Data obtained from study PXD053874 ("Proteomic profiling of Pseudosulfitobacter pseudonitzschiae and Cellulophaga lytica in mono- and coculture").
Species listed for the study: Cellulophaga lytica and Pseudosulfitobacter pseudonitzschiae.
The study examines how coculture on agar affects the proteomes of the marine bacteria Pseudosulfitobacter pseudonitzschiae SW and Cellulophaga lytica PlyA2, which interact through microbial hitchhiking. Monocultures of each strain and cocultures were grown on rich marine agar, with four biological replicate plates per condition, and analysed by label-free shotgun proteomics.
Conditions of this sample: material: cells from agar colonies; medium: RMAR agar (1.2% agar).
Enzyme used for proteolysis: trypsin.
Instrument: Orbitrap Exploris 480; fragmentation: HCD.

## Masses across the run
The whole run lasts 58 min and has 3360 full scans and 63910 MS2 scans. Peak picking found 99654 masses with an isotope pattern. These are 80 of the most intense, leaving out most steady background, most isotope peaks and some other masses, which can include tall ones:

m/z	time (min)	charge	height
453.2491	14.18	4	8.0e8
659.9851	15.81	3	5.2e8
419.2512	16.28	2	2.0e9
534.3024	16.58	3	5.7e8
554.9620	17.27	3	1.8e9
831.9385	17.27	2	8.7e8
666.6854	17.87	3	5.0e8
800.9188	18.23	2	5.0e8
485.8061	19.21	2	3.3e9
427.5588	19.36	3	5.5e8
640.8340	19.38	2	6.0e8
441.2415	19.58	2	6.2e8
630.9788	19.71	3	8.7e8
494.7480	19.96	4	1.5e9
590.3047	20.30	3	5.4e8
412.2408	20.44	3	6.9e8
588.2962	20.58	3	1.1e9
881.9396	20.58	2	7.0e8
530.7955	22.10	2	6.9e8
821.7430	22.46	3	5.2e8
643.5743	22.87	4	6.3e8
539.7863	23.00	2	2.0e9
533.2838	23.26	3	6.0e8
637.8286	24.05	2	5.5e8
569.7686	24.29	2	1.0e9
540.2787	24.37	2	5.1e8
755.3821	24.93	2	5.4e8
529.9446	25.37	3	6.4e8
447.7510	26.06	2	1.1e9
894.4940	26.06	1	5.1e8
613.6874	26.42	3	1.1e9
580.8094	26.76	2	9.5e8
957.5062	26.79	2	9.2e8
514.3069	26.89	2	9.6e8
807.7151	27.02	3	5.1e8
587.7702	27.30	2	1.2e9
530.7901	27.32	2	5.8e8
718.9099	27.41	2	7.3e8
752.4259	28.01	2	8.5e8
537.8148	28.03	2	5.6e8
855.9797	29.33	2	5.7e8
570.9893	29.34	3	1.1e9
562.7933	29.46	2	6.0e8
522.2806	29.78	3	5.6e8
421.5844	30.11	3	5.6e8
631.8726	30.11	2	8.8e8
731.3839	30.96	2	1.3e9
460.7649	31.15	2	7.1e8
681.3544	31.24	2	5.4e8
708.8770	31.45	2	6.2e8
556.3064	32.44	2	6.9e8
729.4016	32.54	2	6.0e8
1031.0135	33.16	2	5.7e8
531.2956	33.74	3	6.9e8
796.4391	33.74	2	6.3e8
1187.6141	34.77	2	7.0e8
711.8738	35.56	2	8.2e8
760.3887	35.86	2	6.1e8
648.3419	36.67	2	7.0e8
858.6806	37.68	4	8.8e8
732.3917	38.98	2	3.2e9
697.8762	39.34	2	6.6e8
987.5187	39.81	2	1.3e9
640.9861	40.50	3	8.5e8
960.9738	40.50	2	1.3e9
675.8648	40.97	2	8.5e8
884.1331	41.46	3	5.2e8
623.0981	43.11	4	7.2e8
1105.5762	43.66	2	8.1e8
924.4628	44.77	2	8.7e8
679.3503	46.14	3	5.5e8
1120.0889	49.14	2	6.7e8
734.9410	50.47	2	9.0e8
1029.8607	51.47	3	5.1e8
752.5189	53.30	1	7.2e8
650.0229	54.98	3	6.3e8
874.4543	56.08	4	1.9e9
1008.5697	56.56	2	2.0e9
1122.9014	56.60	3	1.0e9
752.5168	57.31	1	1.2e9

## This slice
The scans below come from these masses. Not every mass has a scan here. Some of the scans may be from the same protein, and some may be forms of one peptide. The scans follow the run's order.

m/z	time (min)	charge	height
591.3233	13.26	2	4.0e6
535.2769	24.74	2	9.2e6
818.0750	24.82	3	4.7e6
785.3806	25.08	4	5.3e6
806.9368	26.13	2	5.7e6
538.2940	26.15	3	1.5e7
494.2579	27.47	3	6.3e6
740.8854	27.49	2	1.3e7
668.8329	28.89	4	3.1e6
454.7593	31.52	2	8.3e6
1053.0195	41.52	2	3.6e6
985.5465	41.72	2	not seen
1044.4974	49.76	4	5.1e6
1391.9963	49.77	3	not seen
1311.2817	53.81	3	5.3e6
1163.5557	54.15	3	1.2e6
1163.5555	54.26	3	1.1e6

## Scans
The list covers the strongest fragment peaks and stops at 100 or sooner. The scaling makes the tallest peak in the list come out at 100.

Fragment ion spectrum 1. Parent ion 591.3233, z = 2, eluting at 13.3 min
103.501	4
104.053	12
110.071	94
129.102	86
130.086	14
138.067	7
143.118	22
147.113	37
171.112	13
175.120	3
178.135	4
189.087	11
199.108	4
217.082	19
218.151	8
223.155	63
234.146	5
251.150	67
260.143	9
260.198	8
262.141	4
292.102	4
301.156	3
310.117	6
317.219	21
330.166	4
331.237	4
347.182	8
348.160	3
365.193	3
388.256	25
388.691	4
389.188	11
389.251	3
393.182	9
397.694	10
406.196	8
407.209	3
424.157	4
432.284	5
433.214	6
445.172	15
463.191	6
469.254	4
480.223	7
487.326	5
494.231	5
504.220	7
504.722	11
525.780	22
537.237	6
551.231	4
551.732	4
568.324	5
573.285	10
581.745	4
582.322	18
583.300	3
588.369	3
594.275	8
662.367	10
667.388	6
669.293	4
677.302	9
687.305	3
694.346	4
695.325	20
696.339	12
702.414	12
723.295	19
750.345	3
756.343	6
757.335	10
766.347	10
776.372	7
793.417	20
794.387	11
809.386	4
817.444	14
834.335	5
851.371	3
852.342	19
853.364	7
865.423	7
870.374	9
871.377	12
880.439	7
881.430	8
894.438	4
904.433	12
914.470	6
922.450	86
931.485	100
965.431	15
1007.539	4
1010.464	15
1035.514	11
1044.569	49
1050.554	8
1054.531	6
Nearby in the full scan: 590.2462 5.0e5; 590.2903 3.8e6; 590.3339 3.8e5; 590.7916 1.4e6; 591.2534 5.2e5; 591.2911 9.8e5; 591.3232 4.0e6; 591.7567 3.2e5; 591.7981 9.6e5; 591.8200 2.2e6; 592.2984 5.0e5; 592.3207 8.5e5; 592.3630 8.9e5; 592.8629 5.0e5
First choice: HLNDNTVAGIK (0.90)
Fragment ions:
931.485: y9
110.071: Imm-H
922.450: b9
129.102: y1-18
251.150: b2
223.155: a2
1044.569: y10
147.113: y1
388.256: y4
143.118: int(VA-28)
317.219: y3
695.325: b6
582.322: p-18^2
445.172: int(NDNT)
130.086: y1-17
817.444: y8
171.112: int(VA)
904.433: b9-18
702.414: y7
1035.514: b10
794.387: b7
397.694: b7^2
677.302: b6-18
260.198: y2
347.182: b3-18
776.372: b7-18
865.423: b8
480.223: b4
433.214: b8^2
914.470: y9-17
463.191: b4-17
487.326: y5
388.691: b7-18^2
348.160: b6^2
365.193: b3
588.369: y6
Probably co-isolated: SEIEGEMGDSK (2+), giving b2 217.082, y2 234.146, b3 330.166, y4 406.196, y5 537.237, y7 723.295, y8 852.342, y9 965.431

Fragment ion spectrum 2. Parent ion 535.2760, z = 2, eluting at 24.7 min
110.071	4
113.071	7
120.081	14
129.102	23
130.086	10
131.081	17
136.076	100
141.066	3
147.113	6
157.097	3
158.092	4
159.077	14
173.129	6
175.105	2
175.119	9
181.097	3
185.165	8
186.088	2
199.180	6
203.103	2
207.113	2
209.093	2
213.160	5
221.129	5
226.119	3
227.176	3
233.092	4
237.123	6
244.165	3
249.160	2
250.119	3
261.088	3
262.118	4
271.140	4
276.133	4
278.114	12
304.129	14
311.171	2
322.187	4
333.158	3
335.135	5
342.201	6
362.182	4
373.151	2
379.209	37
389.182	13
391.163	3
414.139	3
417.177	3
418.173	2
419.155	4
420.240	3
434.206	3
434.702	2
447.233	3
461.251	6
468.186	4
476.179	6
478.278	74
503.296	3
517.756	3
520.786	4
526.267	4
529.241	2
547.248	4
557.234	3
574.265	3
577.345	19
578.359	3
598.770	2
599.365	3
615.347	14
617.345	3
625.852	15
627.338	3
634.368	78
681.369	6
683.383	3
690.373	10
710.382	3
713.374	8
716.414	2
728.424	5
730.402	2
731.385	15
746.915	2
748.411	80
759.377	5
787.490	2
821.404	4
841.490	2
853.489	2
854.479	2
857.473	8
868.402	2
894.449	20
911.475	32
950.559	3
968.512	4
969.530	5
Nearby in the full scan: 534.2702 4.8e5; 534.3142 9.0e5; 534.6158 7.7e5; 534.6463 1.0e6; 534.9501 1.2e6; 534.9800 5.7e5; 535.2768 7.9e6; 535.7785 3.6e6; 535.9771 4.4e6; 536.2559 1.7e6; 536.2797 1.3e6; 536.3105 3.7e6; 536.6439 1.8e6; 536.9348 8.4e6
First choice: GTYNGVVGFR (0.99)
Fragment ions:
136.076: Imm-Y
748.411: y7
634.368: y6
478.278: y4
379.209: y3
911.475: y8
129.102: int(GV-28)
894.449: y8-17
577.345: y5
131.081: a2
731.385: y7-17
304.129: b3-18
159.077: b2
120.081: Imm-F
278.114: int(YN)
175.119: y1
476.179: b5-17
461.251: y4-17
335.135: int(YNG)
362.182: y3-17
271.140: int(NGV)
419.155: b4-17
526.267: p-18^2
158.092: y1-17
322.187: y2
141.066: b2-18
250.119: int(YN-28)
617.345: y6-17
157.097: int(GV)
574.265: b6-18
434.206: int(YNGV)
418.173: b4-18

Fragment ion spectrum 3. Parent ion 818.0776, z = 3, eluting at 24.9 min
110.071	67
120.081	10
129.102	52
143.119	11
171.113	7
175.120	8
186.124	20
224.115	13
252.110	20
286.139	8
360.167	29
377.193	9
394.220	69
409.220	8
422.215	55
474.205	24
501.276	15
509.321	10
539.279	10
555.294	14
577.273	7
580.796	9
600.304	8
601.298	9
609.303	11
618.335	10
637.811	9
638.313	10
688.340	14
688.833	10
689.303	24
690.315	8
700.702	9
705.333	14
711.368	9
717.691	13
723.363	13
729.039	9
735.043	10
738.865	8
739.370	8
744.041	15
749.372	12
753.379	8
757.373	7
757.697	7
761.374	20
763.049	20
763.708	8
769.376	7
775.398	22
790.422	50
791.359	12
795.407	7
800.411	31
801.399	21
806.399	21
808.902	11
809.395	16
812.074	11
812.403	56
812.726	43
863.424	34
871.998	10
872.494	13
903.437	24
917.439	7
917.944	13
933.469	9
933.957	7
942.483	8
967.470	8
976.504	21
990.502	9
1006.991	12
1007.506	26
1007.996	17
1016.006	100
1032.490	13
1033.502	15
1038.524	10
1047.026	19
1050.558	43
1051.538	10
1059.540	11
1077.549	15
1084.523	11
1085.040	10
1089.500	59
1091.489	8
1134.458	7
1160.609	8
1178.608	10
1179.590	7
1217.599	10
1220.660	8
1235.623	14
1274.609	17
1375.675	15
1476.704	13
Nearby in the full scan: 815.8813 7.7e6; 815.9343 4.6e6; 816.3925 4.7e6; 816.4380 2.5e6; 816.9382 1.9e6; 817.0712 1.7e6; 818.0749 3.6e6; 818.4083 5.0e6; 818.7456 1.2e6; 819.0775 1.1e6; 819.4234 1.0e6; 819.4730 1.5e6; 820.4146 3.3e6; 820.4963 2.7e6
First choice: GINHPVMNITTGKGEITSQNHGF (0.99)
Fragment ions:
1016.006: y19^2
394.220: a4
110.071: Imm-H
1089.500: y10
812.403: p-17^3
422.215: b4
863.424: b8
360.167: y3
1007.506: y19-17^2
689.303: y6
903.437: y8
474.205: y4
775.398: b15^2
976.504: b9
761.374: y21^3
186.124: int(GK)
252.110: int(NH)
1047.026: b20^2
1274.609: y12
1375.675: y13
1077.549: b10
1235.623: b12
688.340: y13^2
555.294: int(PVMNI)
1032.490: y9
917.944: y17^2
723.363: y20^3
1476.704: y14
224.115: int(NH-28)
1006.991: y19-18^2
749.372: b7
1059.540: b10-18
143.119: a2
812.074: p-18^3
1084.523: y20^2
609.303: y11^2
638.313: y12^2 iso1
1038.524: b20-17^2
539.279: b10^2
1217.599: y11
1178.608: b11
120.081: Imm-F
618.335: b6
580.796: b11-18^2
637.811: y12^2
601.298: b6-17
739.370: y14^2 iso1
1160.609: b11-18
967.470: y18^2
738.865: y14^2
600.304: y11-18^2
171.113: b2
795.407: y15^2

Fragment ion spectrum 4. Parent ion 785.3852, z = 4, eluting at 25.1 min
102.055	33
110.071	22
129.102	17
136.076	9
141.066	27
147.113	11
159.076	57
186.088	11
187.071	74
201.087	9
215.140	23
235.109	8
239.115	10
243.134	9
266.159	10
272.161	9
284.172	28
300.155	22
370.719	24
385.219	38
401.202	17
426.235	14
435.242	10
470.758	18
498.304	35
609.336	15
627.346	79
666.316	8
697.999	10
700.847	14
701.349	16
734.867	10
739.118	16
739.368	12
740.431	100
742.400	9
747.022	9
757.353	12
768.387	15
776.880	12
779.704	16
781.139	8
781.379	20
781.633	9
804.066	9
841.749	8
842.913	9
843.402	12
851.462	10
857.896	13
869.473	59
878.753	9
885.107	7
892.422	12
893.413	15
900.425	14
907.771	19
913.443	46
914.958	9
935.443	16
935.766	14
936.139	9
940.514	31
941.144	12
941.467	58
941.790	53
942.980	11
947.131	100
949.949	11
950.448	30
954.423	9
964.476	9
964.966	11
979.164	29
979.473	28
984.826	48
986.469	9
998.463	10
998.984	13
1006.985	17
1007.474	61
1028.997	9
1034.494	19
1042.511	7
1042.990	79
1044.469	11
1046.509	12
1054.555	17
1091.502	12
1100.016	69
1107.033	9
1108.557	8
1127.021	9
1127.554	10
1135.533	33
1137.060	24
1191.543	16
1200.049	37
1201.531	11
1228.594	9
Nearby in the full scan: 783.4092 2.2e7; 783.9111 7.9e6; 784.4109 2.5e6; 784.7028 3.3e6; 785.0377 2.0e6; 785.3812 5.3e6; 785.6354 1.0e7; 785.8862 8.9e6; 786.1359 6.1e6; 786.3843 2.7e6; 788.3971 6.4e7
First choice: GEITSQNHGFAINREETEANAELEITHK (0.99)
Fragment ions:
740.431: y6
947.131: y25^3
1042.990: b19^2
627.346: y5
187.071: b2
1100.016: b20^2
1007.474: b18^2
869.473: y7
159.076: a2
984.826: y26^3
913.443: y24^3
385.219: y3
1200.049: b22^2
498.304: y4
1135.533: b21^2
102.055: Imm-E
940.514: y8
284.172: y2
370.719: y6^2
215.140: int(IT)
300.155: b3
110.071: Imm-H
470.758: y8^2
1054.555: y9
401.202: b4
129.102: y1-18
1191.543: b22-17^2
609.336: y5-18
426.235: y7-18^2
757.353: b21^3
1091.502: b20-17^2
892.422: b16^2
147.113: y1
186.088: int(AN)
266.159: y2-18
239.115: int(TH)
998.463: b18-18^2
851.462: y7-18
1127.554: y20-18^2
435.242: y7^2
1127.021: b21-17^2
201.087: int(EA)
272.161: a3
243.134: int(EI)
1108.557: y10-17
841.749: y22^3

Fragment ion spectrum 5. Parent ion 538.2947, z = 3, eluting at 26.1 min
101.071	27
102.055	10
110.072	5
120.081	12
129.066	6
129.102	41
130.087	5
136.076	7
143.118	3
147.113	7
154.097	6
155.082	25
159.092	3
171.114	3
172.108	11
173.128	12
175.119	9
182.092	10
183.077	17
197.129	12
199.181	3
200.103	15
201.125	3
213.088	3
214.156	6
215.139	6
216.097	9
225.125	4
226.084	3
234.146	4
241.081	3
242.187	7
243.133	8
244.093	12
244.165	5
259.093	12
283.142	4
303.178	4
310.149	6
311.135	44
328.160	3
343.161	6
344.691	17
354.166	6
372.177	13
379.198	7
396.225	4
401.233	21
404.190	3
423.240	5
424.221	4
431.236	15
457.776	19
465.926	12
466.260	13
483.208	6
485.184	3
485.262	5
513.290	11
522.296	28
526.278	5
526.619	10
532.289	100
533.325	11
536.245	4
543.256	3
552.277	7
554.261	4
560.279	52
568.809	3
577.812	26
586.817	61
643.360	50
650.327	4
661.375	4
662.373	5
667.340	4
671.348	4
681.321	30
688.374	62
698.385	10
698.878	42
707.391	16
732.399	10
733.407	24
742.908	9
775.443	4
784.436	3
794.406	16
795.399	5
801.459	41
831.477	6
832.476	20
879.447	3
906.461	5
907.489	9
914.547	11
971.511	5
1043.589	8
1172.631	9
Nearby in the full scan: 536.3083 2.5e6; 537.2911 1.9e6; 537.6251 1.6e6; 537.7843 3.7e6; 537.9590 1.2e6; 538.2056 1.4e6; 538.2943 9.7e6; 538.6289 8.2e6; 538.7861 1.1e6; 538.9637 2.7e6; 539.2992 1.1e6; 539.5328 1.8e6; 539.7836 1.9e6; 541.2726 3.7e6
First choice: QAQIEEILKEQQR (0.99)
Fragment ions:
532.289: p-18^3
688.374: y5
586.817: y9^2
560.279: y4
643.360: y10^2
311.135: b3-17
698.878: y11-17^2
801.459: y6
681.321: b6-18
522.296: y8^2
101.071: a1
577.812: y9-18^2
401.233: y6^2
457.776: y7^2
183.077: b2-17
344.691: y5^2
794.406: b7-18
707.391: y11^2
200.103: b2
431.236: y3
372.177: int(IEE)
259.093: int(EE)
513.290: y8-18^2
172.108: a2
914.547: y7
698.385: y11-18^2
182.092: b2-18
102.055: Imm-E
175.119: y1
742.908: y12^2
907.489: b8-18
1172.631: y9
243.133: int(IE)
1043.589: y8
552.277: b5-18
242.187: int(LK)
354.166: int(IEE-18)
215.139: int(IE-28)
310.149: b3-18
423.240: b4-18
485.262: int(IEEI)
303.178: y2
424.221: b4-17
225.125: int(IE-18)
671.348: y5-17
328.160: b3
241.081: int(EE-18)
784.436: y6-17
543.256: y4-17

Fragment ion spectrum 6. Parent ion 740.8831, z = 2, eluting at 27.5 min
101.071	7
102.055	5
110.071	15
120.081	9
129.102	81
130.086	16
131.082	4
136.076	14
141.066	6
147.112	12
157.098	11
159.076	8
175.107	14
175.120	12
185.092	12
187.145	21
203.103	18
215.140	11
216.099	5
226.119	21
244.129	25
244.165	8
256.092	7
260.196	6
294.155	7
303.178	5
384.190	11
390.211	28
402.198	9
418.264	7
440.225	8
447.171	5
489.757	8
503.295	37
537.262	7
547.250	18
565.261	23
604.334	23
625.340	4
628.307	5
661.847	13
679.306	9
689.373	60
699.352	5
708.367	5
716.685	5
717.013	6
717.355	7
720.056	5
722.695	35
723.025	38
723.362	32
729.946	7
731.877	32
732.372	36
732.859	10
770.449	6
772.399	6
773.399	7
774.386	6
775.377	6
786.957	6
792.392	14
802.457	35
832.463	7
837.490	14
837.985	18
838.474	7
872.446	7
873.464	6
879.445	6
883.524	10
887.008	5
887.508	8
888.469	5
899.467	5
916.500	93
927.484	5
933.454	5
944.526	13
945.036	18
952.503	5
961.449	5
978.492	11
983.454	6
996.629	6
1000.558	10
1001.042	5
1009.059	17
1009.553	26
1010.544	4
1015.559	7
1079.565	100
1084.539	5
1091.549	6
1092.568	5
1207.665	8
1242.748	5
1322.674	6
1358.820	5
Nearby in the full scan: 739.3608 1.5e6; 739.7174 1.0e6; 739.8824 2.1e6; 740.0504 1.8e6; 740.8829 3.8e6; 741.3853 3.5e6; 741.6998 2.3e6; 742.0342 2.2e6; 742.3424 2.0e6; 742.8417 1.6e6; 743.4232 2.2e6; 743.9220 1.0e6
First choice: GTDKYNLWLSQR (0.99)
Fragment ions:
1079.565: y8
916.500: y7
689.373: y5
503.295: y4
732.372: p-17^2
802.457: y6
731.877: p-18^2
390.211: y3
244.129: int(DK)
604.334: y9^2
565.261: b5
547.250: b5-18
136.076: Imm-Y
792.392: b7
661.847: y10^2
175.120: y1
384.190: b4-18
679.306: b6
402.198: b4
159.076: b2
1207.665: y9
101.071: Imm-Q
256.092: b3-18
141.066: b2-18
1091.549: b9
774.386: b7-18
1322.674: y10
303.178: y2
961.449: b8-17
899.467: y7-17
216.099: int(SQ)
131.082: a2

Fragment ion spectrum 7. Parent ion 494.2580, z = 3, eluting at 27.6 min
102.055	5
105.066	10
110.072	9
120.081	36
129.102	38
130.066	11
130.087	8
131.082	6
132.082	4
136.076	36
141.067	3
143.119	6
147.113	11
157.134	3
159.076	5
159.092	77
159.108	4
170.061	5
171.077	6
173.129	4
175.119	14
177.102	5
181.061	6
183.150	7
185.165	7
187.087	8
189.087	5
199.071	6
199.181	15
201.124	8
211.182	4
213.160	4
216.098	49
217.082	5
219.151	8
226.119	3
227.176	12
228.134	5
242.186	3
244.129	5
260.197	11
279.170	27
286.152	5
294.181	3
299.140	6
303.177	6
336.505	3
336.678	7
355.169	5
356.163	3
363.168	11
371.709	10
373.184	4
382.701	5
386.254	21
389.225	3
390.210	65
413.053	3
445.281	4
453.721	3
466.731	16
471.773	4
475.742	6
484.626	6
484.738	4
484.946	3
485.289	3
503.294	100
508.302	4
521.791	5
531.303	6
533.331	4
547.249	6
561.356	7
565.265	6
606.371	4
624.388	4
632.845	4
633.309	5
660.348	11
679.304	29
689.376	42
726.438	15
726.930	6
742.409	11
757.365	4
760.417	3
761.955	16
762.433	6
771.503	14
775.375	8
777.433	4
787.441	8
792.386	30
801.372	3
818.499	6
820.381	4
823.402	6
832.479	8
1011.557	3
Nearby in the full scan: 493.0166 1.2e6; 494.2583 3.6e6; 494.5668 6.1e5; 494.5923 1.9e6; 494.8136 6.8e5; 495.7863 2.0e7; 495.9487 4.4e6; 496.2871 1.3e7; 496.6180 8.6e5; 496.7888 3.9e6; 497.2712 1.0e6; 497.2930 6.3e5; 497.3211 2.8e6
The same neutral mass as scan 6, at another charge and at about the same time. Shared peaks include scan 6's b5, b6, b7, y1, y2, y3, y4 and y5.
First choice: GTDKYNLWLSQR (0.99)
Fragment ions:
503.294: y4
159.092: Imm-W
390.210: y3
216.098: int(SQ)
689.376: y5
136.076: Imm-Y
792.386: b7
679.304: b6
175.119: y1
201.124: int(LS)
336.678: y5-17^2
131.082: a2
565.265: b5
199.071: int(TD-18)
303.177: y2
547.249: b5-18
189.087: int(TD-28)
159.076: b2
217.082: int(TD)
244.129: int(DK)
228.134: int(NL)
286.152: y2-17
373.184: y3-17
173.129: int(LS-28)
485.289: y4-18
141.067: b2-18

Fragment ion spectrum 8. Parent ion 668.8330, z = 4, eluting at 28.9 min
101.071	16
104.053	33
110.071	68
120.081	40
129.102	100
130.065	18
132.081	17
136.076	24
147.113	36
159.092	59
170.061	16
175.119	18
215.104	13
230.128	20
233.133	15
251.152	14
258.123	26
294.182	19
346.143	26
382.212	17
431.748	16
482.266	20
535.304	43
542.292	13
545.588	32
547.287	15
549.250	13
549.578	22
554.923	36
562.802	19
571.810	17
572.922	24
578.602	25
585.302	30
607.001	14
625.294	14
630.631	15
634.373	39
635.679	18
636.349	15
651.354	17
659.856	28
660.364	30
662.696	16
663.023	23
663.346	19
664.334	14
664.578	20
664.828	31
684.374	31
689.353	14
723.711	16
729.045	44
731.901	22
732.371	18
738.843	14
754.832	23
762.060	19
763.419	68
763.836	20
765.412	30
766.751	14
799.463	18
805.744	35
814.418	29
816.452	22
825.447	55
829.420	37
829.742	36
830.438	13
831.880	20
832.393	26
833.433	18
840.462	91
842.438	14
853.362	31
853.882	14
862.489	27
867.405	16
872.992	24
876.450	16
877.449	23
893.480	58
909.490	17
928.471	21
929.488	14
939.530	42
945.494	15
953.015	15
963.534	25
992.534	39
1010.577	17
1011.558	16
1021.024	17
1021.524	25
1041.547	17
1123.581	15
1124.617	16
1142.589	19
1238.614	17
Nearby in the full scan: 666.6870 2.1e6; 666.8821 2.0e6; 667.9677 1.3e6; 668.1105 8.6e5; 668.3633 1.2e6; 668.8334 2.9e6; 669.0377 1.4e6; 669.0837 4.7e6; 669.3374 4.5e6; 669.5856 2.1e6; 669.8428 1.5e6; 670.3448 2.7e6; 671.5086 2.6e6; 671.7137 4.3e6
First choice: WAMDKGDGATNHLQHAVGVVYQFK (0.99)
Fragment ions:
129.102: y1-18
840.462: y7
110.071: Imm-H
763.419: y13^2
159.092: Imm-W
939.530: y8
120.081: Imm-F
829.420: y23^3
554.923: b15^3
147.113: y1
805.744: y22^3
104.053: Imm-M
684.374: y5
664.828: p-17^4 iso1
585.302: y4
258.123: b2
1021.524: y19^2 iso1
578.602: b16^3
136.076: Imm-Y
754.832: b14-17^2
230.128: a2
664.578: p-17^4
831.880: b15^2
1142.589: y21^2
762.060: y21^3
294.182: y2
1021.024: y19^2
1010.577: y9
723.711: y20^3
101.071: Imm-Q
867.405: b16^2
630.631: b18^3
547.287: y14^3
664.334: p-18^4

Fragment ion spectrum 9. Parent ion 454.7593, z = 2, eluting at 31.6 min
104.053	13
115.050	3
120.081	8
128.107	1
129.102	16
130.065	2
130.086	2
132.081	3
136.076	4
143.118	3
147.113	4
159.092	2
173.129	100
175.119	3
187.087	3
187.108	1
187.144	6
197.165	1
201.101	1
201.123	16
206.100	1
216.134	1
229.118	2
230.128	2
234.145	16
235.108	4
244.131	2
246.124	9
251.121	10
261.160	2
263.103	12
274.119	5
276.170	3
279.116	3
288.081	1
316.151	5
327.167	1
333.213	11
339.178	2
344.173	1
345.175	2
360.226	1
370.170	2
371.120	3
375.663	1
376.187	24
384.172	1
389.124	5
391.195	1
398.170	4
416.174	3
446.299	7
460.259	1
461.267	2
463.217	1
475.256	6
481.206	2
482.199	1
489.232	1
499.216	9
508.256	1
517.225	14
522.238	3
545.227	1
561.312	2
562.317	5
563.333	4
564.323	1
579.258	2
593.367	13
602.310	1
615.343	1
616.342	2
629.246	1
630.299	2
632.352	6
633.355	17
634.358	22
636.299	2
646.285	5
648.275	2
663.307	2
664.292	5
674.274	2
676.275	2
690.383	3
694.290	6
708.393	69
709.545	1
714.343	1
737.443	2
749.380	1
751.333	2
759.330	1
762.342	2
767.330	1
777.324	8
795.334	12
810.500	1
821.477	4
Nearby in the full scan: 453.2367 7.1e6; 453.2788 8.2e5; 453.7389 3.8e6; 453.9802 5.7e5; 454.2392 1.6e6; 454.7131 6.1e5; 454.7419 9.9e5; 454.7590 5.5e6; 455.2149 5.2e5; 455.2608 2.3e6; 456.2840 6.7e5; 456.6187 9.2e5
First choice: SLDFLVSK (0.99)
Fragment ions:
173.129: a2
708.393: y6
376.187: int(LDF)
234.145: y2
129.102: y1-18
201.123: b2
593.367: y5
263.103: int(DF)
333.213: y3
120.081: Imm-F
446.299: y4
475.256: int(DFLV)
316.151: b3
147.113: y1
821.477: y7
235.108: int(DF-28)
690.383: y6-18
229.118: int(LD)
261.160: int(FL)
130.086: y1-17
360.226: int(FLV)
187.108: int(VS)
216.134: y2-18
463.217: b4

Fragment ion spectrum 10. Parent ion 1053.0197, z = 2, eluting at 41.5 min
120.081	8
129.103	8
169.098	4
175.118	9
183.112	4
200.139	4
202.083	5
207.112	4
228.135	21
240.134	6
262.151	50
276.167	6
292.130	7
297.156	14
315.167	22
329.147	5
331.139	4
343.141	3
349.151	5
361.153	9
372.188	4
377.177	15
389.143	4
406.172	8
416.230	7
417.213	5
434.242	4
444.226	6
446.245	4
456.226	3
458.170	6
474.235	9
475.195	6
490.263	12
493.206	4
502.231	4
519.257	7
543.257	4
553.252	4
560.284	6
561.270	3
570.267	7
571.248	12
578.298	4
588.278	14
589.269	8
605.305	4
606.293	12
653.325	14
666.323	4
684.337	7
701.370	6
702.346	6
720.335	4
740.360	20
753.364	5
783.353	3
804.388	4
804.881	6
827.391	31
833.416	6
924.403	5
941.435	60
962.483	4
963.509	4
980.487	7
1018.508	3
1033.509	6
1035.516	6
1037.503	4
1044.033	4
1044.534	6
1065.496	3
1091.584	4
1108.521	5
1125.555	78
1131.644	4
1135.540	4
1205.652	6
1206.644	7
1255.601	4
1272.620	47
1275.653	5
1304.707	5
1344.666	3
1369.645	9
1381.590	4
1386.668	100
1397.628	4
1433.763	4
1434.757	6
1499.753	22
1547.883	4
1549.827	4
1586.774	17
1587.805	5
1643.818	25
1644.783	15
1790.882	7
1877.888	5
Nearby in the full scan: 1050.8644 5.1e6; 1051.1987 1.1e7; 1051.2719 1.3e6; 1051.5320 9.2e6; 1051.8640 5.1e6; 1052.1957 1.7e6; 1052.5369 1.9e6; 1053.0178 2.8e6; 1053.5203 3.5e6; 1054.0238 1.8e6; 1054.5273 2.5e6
First choice: INSFGSINFALNSSYLDSR (0.99)
Fragment ions:
1386.668: y12
1125.555: y10
941.435: y8
262.151: y2
1272.620: y11
827.391: y7
1643.818: y15
315.167: b3
1499.753: y13
228.135: b2
740.360: y6
1586.774: y14
377.177: y3
653.325: y5
588.278: b6-18
297.156: b3-18
490.263: y4
606.293: b6
175.118: y1
1369.645: y12-17
406.172: int(NSFG)
589.269: b6-17
120.081: Imm-F
292.130: int(SFG)
1790.882: y16
980.487: b9
519.257: b5
1033.509: b10-18
701.370: b7-18
833.416: b8
444.226: b4-18
702.346: b7-17
202.083: int(NS)
924.403: y8-17
1108.521: y10-17
349.151: int(NSF)
578.298: a6
331.139: int(NSF-18)
502.231: b5-17
200.139: a2
372.188: int(GSIN)
962.483: b9-18
1255.601: y11-17

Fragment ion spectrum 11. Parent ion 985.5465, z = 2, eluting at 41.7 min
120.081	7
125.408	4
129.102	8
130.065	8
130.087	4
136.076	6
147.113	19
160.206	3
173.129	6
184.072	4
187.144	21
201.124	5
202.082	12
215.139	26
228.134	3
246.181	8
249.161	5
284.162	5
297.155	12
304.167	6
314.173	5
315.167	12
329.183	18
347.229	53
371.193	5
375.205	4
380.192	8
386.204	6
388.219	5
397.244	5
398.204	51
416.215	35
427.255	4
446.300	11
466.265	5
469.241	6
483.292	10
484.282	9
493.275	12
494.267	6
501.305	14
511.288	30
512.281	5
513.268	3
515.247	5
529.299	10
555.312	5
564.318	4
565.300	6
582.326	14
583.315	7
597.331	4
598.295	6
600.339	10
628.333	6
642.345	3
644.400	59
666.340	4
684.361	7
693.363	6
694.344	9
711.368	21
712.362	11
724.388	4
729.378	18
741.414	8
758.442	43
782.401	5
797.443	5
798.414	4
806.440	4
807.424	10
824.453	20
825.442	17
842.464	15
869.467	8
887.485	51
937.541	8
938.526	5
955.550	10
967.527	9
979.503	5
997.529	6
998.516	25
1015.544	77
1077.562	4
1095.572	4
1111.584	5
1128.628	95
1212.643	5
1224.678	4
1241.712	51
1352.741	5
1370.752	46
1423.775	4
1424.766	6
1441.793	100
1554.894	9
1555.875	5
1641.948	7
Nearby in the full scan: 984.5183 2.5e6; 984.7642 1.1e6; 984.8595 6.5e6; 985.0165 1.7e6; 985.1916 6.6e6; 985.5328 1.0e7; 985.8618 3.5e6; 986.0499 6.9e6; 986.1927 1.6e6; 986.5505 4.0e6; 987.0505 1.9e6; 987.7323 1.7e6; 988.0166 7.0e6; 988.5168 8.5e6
First choice: TLNSIAELLQENPTVTVK (0.99)
Fragment ions:
1441.793: y13
1128.628: y10
1015.544: y9
644.400: y6
347.229: y3
398.204: b4-18
1241.712: y11
887.485: y8
1370.752: y12
758.442: y7
416.215: b4
511.288: b5-18
215.139: b2
998.516: y9-17
187.144: a2
711.368: b7-18
824.453: b8-18
147.113: y1
729.378: b7
329.183: b3
825.442: b8-17
842.464: b8
501.305: a5
582.326: b6-18
202.082: int(NS)
315.167: int(LNS)
297.155: int(LNS-18)
446.300: y4
529.299: b5
600.339: b6
955.550: b9
869.467: y8-18
741.414: y7-17
129.102: y1-18
937.541: b9-18
246.181: y2
583.315: b6-17
997.529: y9-18
386.204: int(NSIA)
173.129: int(SI-28)
1424.766: y13-17
388.219: a4
938.526: b9-17
371.193: int(LQE)
1212.643: b11
1352.741: y12-18
314.173: int(IAE)
201.124: int(SI)
184.072: int(NS-18)
427.255: int(IAEL)
1423.775: y13-18
130.087: y1-17
1224.678: y11-17
228.134: int(LN)

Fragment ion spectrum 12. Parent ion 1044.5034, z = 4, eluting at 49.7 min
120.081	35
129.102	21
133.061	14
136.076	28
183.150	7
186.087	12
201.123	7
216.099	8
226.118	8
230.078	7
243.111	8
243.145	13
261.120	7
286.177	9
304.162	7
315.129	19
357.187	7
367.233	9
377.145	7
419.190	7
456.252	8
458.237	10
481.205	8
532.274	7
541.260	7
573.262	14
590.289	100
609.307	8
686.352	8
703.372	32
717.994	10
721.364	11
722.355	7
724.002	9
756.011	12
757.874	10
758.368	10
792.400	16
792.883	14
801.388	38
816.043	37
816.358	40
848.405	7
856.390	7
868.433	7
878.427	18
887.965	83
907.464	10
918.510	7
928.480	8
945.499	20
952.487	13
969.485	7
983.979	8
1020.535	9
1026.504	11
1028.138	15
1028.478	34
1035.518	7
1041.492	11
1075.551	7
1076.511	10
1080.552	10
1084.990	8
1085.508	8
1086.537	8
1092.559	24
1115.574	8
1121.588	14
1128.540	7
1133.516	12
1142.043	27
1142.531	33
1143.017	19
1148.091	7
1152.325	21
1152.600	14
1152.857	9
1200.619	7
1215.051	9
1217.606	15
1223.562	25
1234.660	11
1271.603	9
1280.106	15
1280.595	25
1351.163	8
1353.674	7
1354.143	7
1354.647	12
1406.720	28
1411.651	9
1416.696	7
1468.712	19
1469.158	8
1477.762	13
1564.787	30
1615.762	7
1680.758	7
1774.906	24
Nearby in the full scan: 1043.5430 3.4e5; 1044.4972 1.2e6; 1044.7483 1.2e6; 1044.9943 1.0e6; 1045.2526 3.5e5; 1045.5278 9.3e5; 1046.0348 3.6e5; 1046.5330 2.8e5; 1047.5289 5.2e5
First choice: NKNVFSVQYHPEASPGPNDSNYLFDNFFELIKNSQN as its M+1 isotope (0.95)
Fragment ions:
590.289: y5
801.388: b14^2
816.043: b22^3
120.081: Imm-F
1028.478: b27^3 iso1
703.372: y6
136.076: Imm-Y
1142.043: b21^2
1223.562: b22^2
1092.559: y9
945.499: y8
1468.712: y12
878.427: b16^2
1028.138: b27^3
1280.106: b23^2
1217.606: b10
133.061: y1
573.262: y5-17
792.883: b14-17^2
243.145: b2
1133.516: b21-17^2
1041.492: b19^2
1076.511: b20-17^2
757.874: b13^2
1080.552: b9
458.237: int(KNSQ)
1215.051: b22-17^2
1271.603: b23-17^2
983.979: b18^2
226.118: b2-17
456.252: b4
686.352: y6-17
609.307: b10^2
481.205: int(PGPND)
216.099: int(SQ)
928.480: y8-17
1084.990: b20^2
230.078: int(ND)
261.120: y2
377.145: int(FDN)
1353.674: y11
1075.551: y9-17
1615.762: y13
722.355: b12^2
357.187: b3
532.274: b9-17^2

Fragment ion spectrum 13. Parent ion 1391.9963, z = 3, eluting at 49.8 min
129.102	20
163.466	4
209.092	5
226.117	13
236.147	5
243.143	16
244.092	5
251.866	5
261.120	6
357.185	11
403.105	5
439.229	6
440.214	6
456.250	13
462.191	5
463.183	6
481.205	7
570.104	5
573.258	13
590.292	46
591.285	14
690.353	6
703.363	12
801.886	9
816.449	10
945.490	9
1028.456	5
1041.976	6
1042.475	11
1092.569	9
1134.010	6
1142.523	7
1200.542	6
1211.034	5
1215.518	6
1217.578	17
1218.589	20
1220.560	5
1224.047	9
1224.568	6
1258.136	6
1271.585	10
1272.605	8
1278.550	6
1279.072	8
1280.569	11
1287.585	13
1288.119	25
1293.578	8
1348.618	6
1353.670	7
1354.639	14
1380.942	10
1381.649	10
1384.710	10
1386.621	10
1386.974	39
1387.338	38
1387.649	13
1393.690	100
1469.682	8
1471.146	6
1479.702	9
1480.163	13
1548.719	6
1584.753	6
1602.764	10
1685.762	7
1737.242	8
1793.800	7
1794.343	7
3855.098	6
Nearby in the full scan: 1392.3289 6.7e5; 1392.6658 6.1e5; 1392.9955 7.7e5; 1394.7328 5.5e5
First choice: NKNVFSVQYHPEASPGPNDSNYLFDNFFELIKNSQN (0.90)
Fragment ions:
590.292: y5
1218.589: b10 iso1
1217.578: b10
243.143: b2
456.250: b4
226.117: b2-17
573.258: y5-17
703.363: y6
357.185: b3
816.449: y7
1271.585: b23-17^2
1092.569: y9
945.490: y8
1353.670: y11
439.229: b4-17
1584.753: b14-17
690.353: b6
261.120: y2
462.191: y4
244.092: y2-17

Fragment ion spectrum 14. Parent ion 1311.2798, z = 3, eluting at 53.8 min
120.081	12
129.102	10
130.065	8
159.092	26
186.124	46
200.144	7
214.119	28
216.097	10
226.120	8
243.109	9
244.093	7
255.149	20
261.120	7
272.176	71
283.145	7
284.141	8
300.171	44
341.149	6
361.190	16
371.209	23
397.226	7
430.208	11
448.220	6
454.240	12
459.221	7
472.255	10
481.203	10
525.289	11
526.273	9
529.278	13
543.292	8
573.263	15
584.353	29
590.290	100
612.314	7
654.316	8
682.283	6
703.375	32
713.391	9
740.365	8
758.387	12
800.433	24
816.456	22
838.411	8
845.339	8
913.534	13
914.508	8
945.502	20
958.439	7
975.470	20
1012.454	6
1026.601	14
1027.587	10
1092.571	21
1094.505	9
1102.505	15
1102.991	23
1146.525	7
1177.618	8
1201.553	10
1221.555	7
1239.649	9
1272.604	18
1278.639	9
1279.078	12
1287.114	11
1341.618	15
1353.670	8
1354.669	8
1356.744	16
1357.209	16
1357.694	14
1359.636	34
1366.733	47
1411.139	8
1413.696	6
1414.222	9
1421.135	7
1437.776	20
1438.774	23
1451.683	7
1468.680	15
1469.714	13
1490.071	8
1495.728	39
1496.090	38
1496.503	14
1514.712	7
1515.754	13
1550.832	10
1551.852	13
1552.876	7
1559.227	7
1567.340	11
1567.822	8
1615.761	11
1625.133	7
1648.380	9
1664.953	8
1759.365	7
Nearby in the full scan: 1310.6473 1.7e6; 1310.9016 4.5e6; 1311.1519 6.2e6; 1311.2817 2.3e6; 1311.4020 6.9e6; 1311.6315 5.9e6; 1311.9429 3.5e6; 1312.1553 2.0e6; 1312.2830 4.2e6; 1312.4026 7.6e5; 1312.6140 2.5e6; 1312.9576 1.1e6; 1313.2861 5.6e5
Against scan 13, this peptide measures about 242.15 Da lighter. The peaks in common include that scan's y2, y5, y6, y7, y8 and y9.
First choice: NVFSVQYHPEASPGPNDSNYLFDNFFELIKNSQN (0.99)
Fragment ions:
590.290: y5
186.124: a2
1359.636: b12
703.375: y6
214.119: b2
816.456: y7
1092.571: y9
975.470: b8
945.502: y8
1272.604: b11
361.190: b3
1341.618: b12-18
573.263: y5-17
529.278: b5-18
120.081: Imm-F
1287.114: y22^2
430.208: b4-18
481.203: int(PGPND)
243.109: y2-18
1239.649: y10
838.411: b7
1451.683: y12-17
261.120: y2
244.093: y2-17
958.439: b8-17
448.220: b4

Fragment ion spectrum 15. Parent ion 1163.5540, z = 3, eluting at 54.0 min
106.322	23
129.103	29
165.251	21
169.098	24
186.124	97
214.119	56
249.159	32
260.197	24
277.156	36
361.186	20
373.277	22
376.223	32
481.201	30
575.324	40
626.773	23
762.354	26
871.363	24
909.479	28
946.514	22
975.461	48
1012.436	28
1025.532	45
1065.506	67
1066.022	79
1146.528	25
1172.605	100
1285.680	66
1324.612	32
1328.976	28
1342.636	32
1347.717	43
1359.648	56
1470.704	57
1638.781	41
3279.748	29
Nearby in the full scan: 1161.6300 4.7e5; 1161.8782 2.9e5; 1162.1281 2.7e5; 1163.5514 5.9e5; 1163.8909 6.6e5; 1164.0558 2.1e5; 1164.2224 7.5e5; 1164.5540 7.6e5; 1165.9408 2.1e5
Compared with scan 14, this peptide measures about 443.18 Da lighter. The peaks in common include scan 14's b2, b3, b8 and b12. Shifted by that mass, divided by the ion's charge: that scan's y6 to 260.197 (y2 here), y7 to 373.277 (y3 here), y22^2 to 1065.506 (y18^2 here).
First choice: NVFSVQYHPEASPGPNDSNYLFDNFFELIK (0.90)
Fragment ions:
1172.605: y9
186.124: a2
1065.506: y18^2
1285.680: y10
214.119: b2
1359.648: b12
975.461: b8
1025.532: y8
277.156: int(YL)
249.159: int(YL-28)
481.201: int(PGPND)
129.103: y1-18
1012.436: b19-17^2
260.197: y2
373.277: y3
361.186: b3

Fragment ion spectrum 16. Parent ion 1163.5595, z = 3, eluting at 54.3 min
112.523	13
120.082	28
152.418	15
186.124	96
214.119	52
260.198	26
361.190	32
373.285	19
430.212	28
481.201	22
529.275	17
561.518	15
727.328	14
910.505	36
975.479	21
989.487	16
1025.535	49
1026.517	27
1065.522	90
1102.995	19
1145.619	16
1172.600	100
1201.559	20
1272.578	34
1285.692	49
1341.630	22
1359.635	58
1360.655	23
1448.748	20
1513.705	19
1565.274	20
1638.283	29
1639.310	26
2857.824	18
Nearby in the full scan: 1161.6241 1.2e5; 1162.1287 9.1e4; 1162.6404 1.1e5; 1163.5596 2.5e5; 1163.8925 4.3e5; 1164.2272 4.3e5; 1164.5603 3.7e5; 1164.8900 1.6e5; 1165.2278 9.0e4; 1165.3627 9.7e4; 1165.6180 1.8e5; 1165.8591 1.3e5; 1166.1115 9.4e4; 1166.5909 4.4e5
Same precursor as scan 15 and at about the same time. The peaks in common include that scan's b8, b12, y2, y3, y8, y9, y10 and y18^2.
First choice: NVFSVQYHPEASPGPNDSNYLFDNFFELIK (0.90)
Fragment ions:
1172.600: y9
186.124: a2
1065.522: y18^2
1359.635: b12
214.119: b2
1025.535: y8
1285.692: y10
910.505: y7
361.190: b3
1638.283: y28^2
430.212: b4-18
120.082: Imm-F
260.198: y2
1341.630: b12-18
975.479: b8
1448.748: y11
1201.559: b10
1513.705: b14
373.285: y3
529.275: b5-18

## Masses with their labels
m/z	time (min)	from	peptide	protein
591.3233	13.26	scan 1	HLNDNTVAGIK	carA
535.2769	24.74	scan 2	GTYNGVVGFR	OmpA/MotB domain protein (F0R9T1)
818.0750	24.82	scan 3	GINHPVMNITTGKGEITSQNHGF	carA
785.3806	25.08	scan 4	GEITSQNHGFAINREETEANAELEITHK	carA
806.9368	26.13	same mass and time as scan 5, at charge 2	QAQIEEILKEQQR	OmpA/MotB domain protein (F0R9T1)
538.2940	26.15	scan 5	QAQIEEILKEQQR	OmpA/MotB domain protein (F0R9T1)
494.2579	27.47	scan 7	GTDKYNLWLSQR	OmpA/MotB domain protein (F0R9T1)
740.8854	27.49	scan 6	GTDKYNLWLSQR	OmpA/MotB domain protein (F0R9T1)
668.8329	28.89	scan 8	WAMDKGDGATNHLQHAVGVVYQFK	OmpA/MotB domain protein (F0R9T1)
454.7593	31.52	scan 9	SLDFLVSK	OmpA/MotB domain protein (F0R9T1)
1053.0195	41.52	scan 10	INSFGSINFALNSSYLDSR	OmpA/MotB domain protein (F0R9T1)
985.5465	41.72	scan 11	TLNSIAELLQENPTVTVK	OmpA/MotB domain protein (F0R9T1)
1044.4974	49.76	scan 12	NKNVFSVQYHPEASPGPNDSNYLFDNFFELIKNSQN as its M+1 isotope	carA
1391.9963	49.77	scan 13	NKNVFSVQYHPEASPGPNDSNYLFDNFFELIKNSQN	carA
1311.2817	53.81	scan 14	NVFSVQYHPEASPGPNDSNYLFDNFFELIKNSQN	carA
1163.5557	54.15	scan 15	NVFSVQYHPEASPGPNDSNYLFDNFFELIK	carA
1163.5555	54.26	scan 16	NVFSVQYHPEASPGPNDSNYLFDNFFELIK	carA

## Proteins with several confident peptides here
- Scans 1, 3, 4, 12, 13, 14, 15 and 16: 6 peptides of Carbamoyl phosphate synthase small chain (carA, F0RF20). These scans cover residues 281-332 and 335-370 of its 370 residues.
- Scans 2, 5, 6, 7, 8, 9, 10 and 11: 7 peptides of OmpA/MotB domain protein (Celly_2609, F0R9T1). These scans cover residues 150-159, 176-199, 212-224, 277-295, 299-316, 325-336 and 341-348 of its 393 residues.